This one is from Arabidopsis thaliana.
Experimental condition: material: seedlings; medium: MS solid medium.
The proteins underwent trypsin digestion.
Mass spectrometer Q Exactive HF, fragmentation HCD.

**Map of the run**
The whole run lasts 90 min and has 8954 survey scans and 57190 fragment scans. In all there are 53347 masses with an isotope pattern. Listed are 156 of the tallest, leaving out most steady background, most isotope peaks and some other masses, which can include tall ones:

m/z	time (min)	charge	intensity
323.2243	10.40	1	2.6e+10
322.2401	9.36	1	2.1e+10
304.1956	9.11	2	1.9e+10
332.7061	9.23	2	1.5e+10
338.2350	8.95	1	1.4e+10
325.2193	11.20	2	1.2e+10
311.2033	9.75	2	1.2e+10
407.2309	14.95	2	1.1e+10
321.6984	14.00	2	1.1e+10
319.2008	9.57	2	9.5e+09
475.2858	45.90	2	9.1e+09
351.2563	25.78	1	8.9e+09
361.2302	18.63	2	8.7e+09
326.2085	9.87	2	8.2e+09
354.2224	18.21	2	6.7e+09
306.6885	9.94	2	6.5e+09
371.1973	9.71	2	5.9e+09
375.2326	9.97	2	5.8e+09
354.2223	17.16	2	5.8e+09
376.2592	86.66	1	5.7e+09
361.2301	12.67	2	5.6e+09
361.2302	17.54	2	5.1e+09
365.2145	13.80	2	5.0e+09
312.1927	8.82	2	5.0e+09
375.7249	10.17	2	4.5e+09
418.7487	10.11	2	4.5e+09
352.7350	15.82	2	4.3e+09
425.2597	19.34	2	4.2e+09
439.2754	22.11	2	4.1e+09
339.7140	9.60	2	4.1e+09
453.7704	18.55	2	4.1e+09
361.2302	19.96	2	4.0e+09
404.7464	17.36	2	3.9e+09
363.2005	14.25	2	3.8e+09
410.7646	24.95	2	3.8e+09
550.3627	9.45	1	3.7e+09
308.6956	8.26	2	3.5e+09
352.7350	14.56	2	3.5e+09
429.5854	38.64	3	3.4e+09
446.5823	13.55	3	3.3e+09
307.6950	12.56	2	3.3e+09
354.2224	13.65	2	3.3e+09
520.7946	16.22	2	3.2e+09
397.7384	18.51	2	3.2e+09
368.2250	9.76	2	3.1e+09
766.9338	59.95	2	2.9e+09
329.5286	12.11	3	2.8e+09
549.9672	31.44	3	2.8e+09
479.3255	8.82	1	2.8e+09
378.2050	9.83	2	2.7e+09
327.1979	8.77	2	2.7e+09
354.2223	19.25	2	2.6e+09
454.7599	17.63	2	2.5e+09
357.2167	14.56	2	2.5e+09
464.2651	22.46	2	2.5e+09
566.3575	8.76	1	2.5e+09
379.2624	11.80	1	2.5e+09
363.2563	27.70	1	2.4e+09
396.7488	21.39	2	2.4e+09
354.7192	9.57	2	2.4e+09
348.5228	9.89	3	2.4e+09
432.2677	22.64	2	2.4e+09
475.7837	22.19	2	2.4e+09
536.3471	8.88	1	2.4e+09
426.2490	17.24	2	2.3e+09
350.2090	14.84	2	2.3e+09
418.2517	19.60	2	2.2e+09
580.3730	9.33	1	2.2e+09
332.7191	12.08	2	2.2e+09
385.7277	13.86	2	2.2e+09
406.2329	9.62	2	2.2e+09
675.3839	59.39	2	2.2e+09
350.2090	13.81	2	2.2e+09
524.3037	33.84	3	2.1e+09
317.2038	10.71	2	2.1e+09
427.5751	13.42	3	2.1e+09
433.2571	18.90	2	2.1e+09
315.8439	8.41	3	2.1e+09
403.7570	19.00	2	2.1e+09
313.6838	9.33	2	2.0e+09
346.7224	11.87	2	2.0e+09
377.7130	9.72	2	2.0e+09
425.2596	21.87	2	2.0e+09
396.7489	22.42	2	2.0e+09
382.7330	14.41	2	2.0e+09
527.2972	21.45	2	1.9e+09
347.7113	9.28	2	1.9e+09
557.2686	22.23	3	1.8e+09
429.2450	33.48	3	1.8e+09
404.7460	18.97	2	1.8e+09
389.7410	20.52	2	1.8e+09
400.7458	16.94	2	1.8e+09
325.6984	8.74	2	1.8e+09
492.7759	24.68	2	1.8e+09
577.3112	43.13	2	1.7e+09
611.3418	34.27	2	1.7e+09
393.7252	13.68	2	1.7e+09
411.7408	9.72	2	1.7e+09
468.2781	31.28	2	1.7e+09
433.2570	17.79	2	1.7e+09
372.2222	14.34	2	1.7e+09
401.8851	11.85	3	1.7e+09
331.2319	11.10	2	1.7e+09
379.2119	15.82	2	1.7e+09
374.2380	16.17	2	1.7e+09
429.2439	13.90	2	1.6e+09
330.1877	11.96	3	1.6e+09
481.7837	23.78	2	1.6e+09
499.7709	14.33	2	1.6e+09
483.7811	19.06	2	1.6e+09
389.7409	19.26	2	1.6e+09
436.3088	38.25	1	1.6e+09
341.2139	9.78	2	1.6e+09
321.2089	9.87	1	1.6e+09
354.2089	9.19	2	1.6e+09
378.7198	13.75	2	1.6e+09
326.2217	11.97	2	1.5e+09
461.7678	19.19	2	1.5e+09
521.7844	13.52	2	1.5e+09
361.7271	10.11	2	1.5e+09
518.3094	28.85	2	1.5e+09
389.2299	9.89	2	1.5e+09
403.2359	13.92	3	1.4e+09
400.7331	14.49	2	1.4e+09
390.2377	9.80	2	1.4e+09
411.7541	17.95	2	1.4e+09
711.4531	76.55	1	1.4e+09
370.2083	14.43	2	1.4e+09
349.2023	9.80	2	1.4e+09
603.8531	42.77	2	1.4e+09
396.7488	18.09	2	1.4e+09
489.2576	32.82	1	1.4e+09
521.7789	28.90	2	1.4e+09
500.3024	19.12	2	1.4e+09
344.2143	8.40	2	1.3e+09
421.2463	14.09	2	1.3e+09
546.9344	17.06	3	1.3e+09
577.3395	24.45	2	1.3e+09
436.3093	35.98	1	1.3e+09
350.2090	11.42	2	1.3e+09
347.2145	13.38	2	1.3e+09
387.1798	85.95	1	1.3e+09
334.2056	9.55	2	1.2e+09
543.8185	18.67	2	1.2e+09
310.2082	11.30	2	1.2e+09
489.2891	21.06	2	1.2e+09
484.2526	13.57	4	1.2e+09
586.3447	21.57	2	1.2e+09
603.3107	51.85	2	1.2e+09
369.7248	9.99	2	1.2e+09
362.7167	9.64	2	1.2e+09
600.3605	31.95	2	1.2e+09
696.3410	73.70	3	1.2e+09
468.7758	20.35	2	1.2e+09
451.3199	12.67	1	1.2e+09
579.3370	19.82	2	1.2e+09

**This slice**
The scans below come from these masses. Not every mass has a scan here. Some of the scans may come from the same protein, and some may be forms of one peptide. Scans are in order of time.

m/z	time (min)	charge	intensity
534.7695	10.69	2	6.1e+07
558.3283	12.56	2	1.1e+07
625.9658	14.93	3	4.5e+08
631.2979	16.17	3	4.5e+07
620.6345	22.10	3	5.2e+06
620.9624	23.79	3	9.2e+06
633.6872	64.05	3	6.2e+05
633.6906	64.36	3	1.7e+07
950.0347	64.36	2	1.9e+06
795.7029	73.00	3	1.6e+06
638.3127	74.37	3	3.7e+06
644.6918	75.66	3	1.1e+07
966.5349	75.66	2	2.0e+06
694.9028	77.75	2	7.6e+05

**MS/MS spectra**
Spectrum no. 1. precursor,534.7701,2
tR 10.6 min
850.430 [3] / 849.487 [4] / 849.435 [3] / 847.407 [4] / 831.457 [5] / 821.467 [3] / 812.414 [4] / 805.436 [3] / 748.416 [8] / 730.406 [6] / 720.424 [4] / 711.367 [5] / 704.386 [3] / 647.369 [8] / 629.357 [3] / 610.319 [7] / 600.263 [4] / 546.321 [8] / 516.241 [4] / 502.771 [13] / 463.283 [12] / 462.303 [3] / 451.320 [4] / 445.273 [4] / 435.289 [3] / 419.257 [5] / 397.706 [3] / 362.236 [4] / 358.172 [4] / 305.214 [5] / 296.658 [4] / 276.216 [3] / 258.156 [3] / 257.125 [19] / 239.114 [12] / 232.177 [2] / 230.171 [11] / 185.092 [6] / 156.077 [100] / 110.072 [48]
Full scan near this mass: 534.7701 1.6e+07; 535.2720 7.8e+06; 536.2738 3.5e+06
Rank 1: (tmtpro)-GTM(ox)TTTH [99%]
Annotation: 156.08 y1, 110.07 imm. H, 257.13 y2, 502.77 parent-CH4SO(2+), 463.28 b2, 239.11 y2-H2O, 647.37 b4-CH4SO, 748.42 b5-CH4SO, 546.32 b3-CH4SO, 610.32 b3, 305.21 cleaved tag, 711.37 b4, 812.41 b5, 445.27 b2-H2O, 362.24 b1, 358.17 y3, 435.29 a2

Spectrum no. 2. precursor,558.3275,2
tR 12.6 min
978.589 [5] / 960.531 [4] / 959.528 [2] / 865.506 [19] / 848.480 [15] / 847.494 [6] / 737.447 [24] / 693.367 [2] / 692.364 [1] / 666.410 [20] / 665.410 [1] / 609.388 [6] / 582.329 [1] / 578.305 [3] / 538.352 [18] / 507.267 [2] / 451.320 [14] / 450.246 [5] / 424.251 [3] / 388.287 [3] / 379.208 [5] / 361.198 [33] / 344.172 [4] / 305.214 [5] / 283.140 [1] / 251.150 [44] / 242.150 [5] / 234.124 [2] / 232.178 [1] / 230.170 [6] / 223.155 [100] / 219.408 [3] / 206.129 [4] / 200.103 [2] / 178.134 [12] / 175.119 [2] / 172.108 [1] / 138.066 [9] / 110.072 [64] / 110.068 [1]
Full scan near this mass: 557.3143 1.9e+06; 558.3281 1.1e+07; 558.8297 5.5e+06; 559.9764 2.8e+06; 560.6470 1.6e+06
Rank 1: HIQAGASK(tmtpro) [99%]
Annotation: 223.16 a2, 110.07 imm. H, 251.15 b2, 361.20 b3-H2O, 737.45 y5, 666.41 y4, 865.51 y6, 538.35 y2, 848.48 y6-NH3, 451.32 y1, 847.49 y6-H2O, 609.39 y3, 305.21 cleaved tag, 978.59 y7, 450.25 b4, 379.21 b3, 242.15 int IQ, 424.25 y6-H2O(2+), 578.31 b6, 507.27 b5, 200.10 int QA, 172.11 int QA-CO

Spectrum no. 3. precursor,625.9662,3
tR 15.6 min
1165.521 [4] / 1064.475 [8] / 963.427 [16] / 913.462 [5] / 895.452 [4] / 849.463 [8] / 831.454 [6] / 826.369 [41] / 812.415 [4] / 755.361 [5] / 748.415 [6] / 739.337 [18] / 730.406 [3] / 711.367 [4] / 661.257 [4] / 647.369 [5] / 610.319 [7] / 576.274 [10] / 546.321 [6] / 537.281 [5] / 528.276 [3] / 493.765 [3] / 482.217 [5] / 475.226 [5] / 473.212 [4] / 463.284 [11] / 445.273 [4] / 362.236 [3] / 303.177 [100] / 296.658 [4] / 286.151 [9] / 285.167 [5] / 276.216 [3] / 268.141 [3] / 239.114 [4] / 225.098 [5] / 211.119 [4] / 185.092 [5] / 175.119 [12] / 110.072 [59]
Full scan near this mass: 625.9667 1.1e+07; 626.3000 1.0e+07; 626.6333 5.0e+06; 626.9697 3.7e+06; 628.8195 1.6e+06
Compared with scan 1, this peptide measures about 807.35 Da heavier. The peaks in common include scan 1's b1, b2, b3, b4 and b5. Shifted by that mass: that scan's y1 to 963.43 (y8 here), y2 to 1064.48 (y9 here), y3 to 1165.52 (y10 here).
Rank 1: (tmtpro)-GTM(ox)TTTHSYTGDQR [99%]
Annotation: 303.18 y2, 110.07 imm. H, 826.37 y7, 739.34 y6, 963.43 y8, 175.12 y1, 463.28 b2, 576.27 y5, 286.15 y2-NH3, 1064.48 y9, 849.46 b6-CH4SO, 610.32 b3, 546.32 b3-CH4SO, 748.42 b5-CH4SO, 913.46 b6, 225.10 int HS, 285.17 y2-H2O, 482.22 y8(2+), 647.37 b4-CH4SO, 475.23 y4, 1165.52 y10, 239.11 int TH, 445.27 b2-H2O, 711.37 b4, 812.42 b5, 473.21 y8-H2O(2+), 895.45 b6-H2O, 211.12 int TH-CO, 362.24 b1

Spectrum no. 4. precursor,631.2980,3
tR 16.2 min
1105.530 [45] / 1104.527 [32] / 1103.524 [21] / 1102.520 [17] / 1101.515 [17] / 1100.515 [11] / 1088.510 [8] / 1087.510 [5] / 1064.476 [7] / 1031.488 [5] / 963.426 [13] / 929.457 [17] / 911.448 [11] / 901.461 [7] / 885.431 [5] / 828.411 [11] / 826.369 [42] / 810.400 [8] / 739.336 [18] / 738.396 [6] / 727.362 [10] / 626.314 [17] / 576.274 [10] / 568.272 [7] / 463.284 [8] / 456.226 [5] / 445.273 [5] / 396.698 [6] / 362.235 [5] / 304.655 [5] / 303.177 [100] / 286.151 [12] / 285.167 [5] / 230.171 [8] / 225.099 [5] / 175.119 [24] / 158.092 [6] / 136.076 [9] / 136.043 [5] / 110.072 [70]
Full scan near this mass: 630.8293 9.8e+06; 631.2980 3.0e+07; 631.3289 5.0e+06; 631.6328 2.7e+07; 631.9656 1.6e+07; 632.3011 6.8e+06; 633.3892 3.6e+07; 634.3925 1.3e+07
Compared with scan 3, the neutral mass is about 16.00 Da heavier. The peaks in common include scan 3's b2, y1, y2, y5, y6, y7, y8 and y9. Moved by the same mass: that scan's b3 to 626.31, b4 to 727.36, b5 to 828.41, b6 to 929.46.
Rank 1: (tmtpro)-GTM(diox)TTTHSYTGDQR [90%]
Annotation: 303.18 y2, 110.07 imm. H, 826.37 y7, 175.12 y1, 739.34 y6, 929.46 b6, 626.31 b3, 963.43 y8, 286.15 y2-NH3, 828.41 b5, 911.45 b6-H2O, 576.27 y5, 727.36 b4, 136.08 imm. Y, 463.28 b2, 810.40 b5-H2O, 1064.48 y9, 568.27 b8-H2O(2+), 901.46 a6, 158.09 y1-NH3, 445.27 b2-H2O, 225.10 int HS, 285.17 y2-H2O, 362.24 b1

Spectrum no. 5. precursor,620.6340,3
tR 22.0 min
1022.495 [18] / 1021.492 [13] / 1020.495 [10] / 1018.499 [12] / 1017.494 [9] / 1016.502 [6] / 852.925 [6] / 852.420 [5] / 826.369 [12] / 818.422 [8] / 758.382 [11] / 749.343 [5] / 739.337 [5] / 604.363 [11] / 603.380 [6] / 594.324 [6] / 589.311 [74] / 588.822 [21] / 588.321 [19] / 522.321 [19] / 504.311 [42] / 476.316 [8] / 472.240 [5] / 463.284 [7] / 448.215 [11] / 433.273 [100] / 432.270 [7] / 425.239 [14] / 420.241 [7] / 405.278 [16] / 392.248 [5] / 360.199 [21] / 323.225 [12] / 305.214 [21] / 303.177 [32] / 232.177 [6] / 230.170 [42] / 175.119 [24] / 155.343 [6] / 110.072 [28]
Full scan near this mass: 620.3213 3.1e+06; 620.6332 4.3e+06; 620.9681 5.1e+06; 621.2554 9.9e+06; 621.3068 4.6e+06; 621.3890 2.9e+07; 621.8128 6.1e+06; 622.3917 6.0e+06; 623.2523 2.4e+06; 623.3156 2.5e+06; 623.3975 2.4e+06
Compared with scan 3, the neutral mass is about 16.00 Da lighter. The peaks in common include scan 3's b2, y1, y2, y6 and y7. Shifted by that mass: that scan's b3 to 594.32.
Rank 1: (tmtpro)-GTMTTTHSYTGDQR [90%]
Annotation: 303.18 y2, 110.07 imm. H, 175.12 y1, 305.21 cleaved tag, 826.37 y7, 463.28 b2, 594.32 b3, 739.34 y6

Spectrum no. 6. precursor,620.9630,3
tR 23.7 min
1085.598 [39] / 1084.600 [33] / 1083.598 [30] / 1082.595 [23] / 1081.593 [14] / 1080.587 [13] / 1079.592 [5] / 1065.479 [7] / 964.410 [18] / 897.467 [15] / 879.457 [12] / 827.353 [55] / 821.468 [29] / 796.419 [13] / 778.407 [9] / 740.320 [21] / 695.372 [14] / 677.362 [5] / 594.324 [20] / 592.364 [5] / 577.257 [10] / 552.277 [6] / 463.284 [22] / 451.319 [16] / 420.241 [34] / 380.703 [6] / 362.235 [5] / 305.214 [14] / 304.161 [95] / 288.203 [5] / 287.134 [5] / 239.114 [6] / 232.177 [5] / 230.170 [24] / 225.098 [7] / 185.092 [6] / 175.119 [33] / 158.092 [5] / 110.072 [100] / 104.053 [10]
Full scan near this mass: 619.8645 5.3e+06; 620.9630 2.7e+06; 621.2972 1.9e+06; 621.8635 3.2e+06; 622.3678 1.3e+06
Against scan 5, this peptide measures about 0.99 Da heavier. The peaks in common include scan 5's b2, b3 and y1. Moved by the same mass: scan 5's y2 to 304.16, y6 to 740.32, y7 to 827.35.
Rank 1: (tmtpro)-GTMTTTHSYTGDQ(deam)R [99%]
Annotation: 110.07 imm. H, 304.16 y2, 827.35 y7, 175.12 y1, 463.28 b2, 740.32 y6, 594.32 b3, 964.41 y8, 897.47 b6, 695.37 b4, 305.21 cleaved tag, 796.42 b5, 879.46 b6-H2O, 577.26 y5, 104.05 imm. M, 778.41 b5-H2O, 225.10 int HS, 552.28 b8-H2O(2+), 239.11 int TH, 362.24 b1, 158.09 y1-NH3, 677.36 b4-H2O, 287.13 y2-NH3

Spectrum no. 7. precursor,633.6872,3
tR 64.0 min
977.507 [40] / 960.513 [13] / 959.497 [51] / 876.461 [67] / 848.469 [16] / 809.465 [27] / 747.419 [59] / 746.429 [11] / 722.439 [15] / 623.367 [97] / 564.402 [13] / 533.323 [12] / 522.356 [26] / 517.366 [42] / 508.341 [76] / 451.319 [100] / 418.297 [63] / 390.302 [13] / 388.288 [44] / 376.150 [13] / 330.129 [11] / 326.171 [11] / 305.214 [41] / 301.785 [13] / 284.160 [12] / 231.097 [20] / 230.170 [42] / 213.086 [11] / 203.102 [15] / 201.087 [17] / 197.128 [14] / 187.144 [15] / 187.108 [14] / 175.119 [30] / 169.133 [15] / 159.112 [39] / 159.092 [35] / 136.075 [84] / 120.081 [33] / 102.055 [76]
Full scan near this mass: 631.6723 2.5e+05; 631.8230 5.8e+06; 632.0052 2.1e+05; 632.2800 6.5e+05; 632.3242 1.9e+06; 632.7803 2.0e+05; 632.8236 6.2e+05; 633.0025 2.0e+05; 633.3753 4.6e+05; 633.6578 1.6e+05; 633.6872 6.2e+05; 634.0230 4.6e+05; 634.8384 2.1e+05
Rank 1: (tmtpro)-IVDN(deam)ETISVDGK(tmtpro) [98%]
Annotation: 451.32 y1, 623.37 y3, 508.34 y2, 102.06 imm. E, 876.46 b5, 418.30 b1, 747.42 b4, 959.50 b6-H2O, 517.37 b2, 305.21 cleaved tag, 977.51 b6, 159.11 int SV-CO, 809.47 y5, 231.10 int ET, 848.47 a5, 203.10 int ET-CO, 722.44 y4, 187.11 int SV, 390.30 a1, 213.09 int ET-H2O, 330.13 int VDN(deam)

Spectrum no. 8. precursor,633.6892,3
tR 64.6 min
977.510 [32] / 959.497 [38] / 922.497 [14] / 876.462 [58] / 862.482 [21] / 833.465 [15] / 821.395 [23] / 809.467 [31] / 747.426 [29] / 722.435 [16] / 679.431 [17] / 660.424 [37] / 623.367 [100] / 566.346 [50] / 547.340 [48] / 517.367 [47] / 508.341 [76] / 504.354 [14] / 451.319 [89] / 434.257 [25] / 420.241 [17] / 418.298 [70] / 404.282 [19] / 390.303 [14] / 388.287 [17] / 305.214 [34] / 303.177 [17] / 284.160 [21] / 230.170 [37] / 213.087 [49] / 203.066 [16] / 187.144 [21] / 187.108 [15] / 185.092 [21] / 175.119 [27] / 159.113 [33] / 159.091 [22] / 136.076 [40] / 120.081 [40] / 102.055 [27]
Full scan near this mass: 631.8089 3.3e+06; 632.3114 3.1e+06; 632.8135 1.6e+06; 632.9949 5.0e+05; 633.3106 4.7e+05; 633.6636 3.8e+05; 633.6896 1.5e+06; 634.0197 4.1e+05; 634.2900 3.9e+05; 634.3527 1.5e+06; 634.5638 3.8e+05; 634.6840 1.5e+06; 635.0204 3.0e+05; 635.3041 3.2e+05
The same precursor as scan 7. Recurring here: that scan's b4, b5, b6, y1, y2, y3, y4 and y5.
Rank 1: (tmtpro)-IVDN(deam)ETISVDGK(tmtpro) [98%]
Annotation: 623.37 y3, 451.32 y1, 508.34 y2, 418.30 b1, 876.46 b5, 517.37 b2, 959.50 b6-H2O, 305.21 cleaved tag, 159.11 int SV-CO, 977.51 b6, 809.47 y5, 747.43 b4, 102.06 imm. E, 722.44 y4, 187.11 int SV, 390.30 a1

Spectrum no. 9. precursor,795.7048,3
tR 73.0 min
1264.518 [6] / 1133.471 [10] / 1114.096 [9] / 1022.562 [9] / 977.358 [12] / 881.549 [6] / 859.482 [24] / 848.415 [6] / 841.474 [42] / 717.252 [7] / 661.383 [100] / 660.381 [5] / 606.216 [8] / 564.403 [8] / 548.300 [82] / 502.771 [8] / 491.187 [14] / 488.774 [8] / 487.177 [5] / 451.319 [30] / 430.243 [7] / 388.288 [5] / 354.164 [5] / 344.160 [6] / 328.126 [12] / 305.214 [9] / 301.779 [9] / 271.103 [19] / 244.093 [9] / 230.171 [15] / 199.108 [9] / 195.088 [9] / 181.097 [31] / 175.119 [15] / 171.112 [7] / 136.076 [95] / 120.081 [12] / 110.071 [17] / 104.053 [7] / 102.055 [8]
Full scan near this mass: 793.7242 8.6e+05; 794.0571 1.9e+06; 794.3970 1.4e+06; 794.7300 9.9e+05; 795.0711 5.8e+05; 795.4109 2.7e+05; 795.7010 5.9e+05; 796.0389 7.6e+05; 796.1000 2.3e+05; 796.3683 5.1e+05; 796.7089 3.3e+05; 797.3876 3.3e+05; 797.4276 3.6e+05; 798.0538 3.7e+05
Rank 1: (tmtpro)-GADIPTYVMGVNEQDYGHD [99%]
Annotation: 661.38 b4, 136.08 imm. Y, 548.30 b3, 841.47 b6-H2O, 181.10 int PT-H2O, 859.48 b6, 271.10 y2, 110.07 imm. H, 491.19 y4, 328.13 y3, 977.36 y8, 305.21 cleaved tag, 195.09 int GH, 244.09 int NE, 199.11 int PT, 102.06 imm. E, 606.22 y5, 171.11 int PT-CO, 717.25 y6-NH3, 104.05 imm. M, 487.18 int NEQD

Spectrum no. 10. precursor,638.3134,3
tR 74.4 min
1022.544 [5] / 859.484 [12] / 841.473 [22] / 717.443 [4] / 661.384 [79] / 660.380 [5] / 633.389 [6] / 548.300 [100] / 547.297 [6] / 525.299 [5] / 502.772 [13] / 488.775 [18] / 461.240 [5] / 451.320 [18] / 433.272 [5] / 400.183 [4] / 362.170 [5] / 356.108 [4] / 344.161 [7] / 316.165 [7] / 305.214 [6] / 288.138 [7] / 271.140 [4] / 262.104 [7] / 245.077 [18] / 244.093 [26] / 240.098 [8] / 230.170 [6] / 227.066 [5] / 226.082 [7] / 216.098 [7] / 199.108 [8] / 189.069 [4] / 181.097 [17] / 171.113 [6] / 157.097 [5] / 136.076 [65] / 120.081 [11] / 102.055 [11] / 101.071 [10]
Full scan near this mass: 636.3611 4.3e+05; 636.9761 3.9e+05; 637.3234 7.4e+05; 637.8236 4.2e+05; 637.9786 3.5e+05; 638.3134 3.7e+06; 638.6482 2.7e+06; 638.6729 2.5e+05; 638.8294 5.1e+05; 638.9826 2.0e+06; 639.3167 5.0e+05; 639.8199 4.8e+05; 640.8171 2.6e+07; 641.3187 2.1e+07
Against scan 9, the neutral mass is about 472.17 Da lighter. Recurring here: that scan's b3, b4 and b6.
Rank 1: (tmtpro)-GADIPTYVMGVNEQD [90%]
Annotation: 548.30 b3, 661.38 b4, 136.08 imm. Y, 244.09 y2-H2O, 841.47 b6-H2O, 245.08 y2-NH3, 181.10 int PT-H2O, 859.48 b6, 102.06 imm. E, 101.07 imm. Q, 199.11 int PT, 262.10 y2, 288.14 int VMG, 344.16 int PTY-H2O, 633.39 a4, 171.11 int PT-CO, 305.21 cleaved tag, 157.10 int GV, 362.17 int PTY, 1022.54 b7, 461.24 int PTYV, 433.27 b2, 271.14 int GVN, 189.07 int MG, 400.18 int GVNE

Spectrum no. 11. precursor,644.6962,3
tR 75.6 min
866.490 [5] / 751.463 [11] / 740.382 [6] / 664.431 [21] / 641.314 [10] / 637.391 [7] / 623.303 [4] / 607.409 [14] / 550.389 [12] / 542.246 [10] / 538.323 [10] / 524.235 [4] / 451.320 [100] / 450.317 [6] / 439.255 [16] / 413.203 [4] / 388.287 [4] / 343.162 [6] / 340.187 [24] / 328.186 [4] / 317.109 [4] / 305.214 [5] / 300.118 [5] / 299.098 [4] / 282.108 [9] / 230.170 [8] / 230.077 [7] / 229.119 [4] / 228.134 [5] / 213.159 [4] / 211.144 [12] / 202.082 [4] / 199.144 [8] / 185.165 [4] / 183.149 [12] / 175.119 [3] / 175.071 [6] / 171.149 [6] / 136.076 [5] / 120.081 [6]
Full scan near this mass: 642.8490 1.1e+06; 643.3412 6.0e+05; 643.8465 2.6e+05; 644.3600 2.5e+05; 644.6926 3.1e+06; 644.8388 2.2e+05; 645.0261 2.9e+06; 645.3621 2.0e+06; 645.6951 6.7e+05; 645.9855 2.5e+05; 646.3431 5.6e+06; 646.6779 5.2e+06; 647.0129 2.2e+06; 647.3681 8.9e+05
Rank 1: DSPLEVVVLNDSGGVK(tmtpro) [90%]
Annotation: 451.32 y1, 340.19 int PLE, 664.43 y4, 439.26 int PLEV, 607.41 y3, 211.14 int PL, 550.39 y2, 183.15 int PL-CO, 751.46 y5, 641.31 b6, 538.32 int PLEVV, 542.25 b5, 282.11 b3-H2O, 199.14 int VV, 637.39 int PLEVVV, 230.08 int ND, 175.07 a2, 343.16 int LND, 171.15 int VV-CO, 740.38 b7, 300.12 b3, 305.21 cleaved tag, 866.49 y6, 228.13 int LN, 185.17 int VL-CO, 317.11 int NDS, 413.20 b4, 623.30 b6-H2O, 524.24 b5-H2O, 229.12 int EV, 299.10 int NDS-H2O, 328.19 int EVV, 202.08 int SGG, 213.16 int VL

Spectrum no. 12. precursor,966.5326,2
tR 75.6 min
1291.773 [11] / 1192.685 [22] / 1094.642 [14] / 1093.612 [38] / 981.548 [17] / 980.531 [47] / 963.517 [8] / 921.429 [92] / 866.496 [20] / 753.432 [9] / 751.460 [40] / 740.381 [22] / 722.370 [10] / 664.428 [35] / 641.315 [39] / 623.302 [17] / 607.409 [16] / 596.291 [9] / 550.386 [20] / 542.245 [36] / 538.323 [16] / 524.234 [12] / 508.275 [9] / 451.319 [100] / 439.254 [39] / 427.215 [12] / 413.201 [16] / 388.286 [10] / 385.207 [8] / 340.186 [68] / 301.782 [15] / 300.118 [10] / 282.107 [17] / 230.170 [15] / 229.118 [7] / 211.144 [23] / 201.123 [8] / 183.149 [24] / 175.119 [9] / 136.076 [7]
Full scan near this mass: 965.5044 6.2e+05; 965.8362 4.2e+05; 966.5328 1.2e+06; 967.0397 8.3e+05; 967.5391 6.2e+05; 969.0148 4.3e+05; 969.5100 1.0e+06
Same neutral mass as scan 11, in a different charge state and at about the same time. Shared peaks include scan 11's b6, b7, y1, y2, y3, y4, y5 and y6.
Rank 1: DSPLEVVVLNDSGGVK(tmtpro) [99%]
Annotation: 451.32 y1, 340.19 int PLE, 980.53 y7, 751.46 y5, 439.25 int PLEV, 641.32 b6, 1093.61 y8, 542.25 b5, 664.43 y4, 183.15 int PL-CO, 211.14 int PL, 1192.69 y9, 740.38 b7, 550.39 y2, 866.50 y6, 282.11 b3-H2O, 623.30 b6-H2O, 413.20 b4, 538.32 int PLEVV, 607.41 y3, 427.22 int SPLE, 524.23 b5-H2O, 300.12 b3, 722.37 b7-H2O, 201.12 int EV-CO, 385.21 a4, 229.12 int EV

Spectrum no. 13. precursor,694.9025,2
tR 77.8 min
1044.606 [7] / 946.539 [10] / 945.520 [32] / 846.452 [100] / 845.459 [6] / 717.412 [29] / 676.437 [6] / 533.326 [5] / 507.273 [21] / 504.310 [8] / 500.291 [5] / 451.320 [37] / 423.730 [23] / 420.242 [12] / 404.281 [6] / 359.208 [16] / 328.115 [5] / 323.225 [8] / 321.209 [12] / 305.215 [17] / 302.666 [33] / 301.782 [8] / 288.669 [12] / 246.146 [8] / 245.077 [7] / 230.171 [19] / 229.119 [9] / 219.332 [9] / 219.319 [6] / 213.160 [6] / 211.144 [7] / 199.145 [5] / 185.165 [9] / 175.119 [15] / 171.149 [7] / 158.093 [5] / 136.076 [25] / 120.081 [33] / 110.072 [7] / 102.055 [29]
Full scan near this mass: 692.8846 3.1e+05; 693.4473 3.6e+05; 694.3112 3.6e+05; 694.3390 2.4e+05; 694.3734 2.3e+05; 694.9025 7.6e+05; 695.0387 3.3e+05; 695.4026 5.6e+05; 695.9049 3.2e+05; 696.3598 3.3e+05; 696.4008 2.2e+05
Rank 1: (tmtpro)-DSPLEVVVLN [99%]
Annotation: 846.45 b5, 945.52 b6, 717.41 b4, 102.06 imm. E, 507.27 b2, 305.22 cleaved tag, 420.24 b1, 229.12 y2-NH3, 246.15 y2, 1044.61 b7

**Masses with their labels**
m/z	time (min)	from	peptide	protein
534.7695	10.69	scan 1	(tmtpro)-GTM(ox)TTTH	GAPB (or a close relative)
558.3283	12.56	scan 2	HIQAGASK(tmtpro)	GAPB
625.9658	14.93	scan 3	(tmtpro)-GTM(ox)TTTHSYTGDQR	GAPB (or a close relative)
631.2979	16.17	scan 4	(tmtpro)-GTM(diox)TTTHSYTGDQR	GAPB (or a close relative)
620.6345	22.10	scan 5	(tmtpro)-GTMTTTHSYTGDQR	GAPB (or a close relative)
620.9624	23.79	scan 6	(tmtpro)-GTMTTTHSYTGDQ(deam)R	GAPB (or a close relative)
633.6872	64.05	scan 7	(tmtpro)-IVDN(deam)ETISVDGK(tmtpro)	GAPB
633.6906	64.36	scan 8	(tmtpro)-IVDN(deam)ETISVDGK(tmtpro)	GAPB
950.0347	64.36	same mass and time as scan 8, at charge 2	(tmtpro)-IVDN(deam)ETISVDGK(tmtpro)	GAPB
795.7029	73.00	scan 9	(tmtpro)-GADIPTYVMGVNEQDYGHD	GAPB
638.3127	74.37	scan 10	(tmtpro)-GADIPTYVMGVNEQD	GAPB
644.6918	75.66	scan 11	DSPLEVVVLNDSGGVK(tmtpro)	GAPB
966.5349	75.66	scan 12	DSPLEVVVLNDSGGVK(tmtpro)	GAPB
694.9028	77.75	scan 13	(tmtpro)-DSPLEVVVLN	GAPB

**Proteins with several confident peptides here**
- Scans 1, 2, 3, 4, 5, 6, 7, 8, 9, 10, 11, 12 and 13: 8 peptides of Glyceraldehyde-3-phosphate dehydrogenase GAPB, chloroplastic (GAPB, P25857). These scans cover residues 105-120, 141-152, 191-198, 207-225 and 256-269 of its 447 residues. 2 of the peptides could also come from a close relative.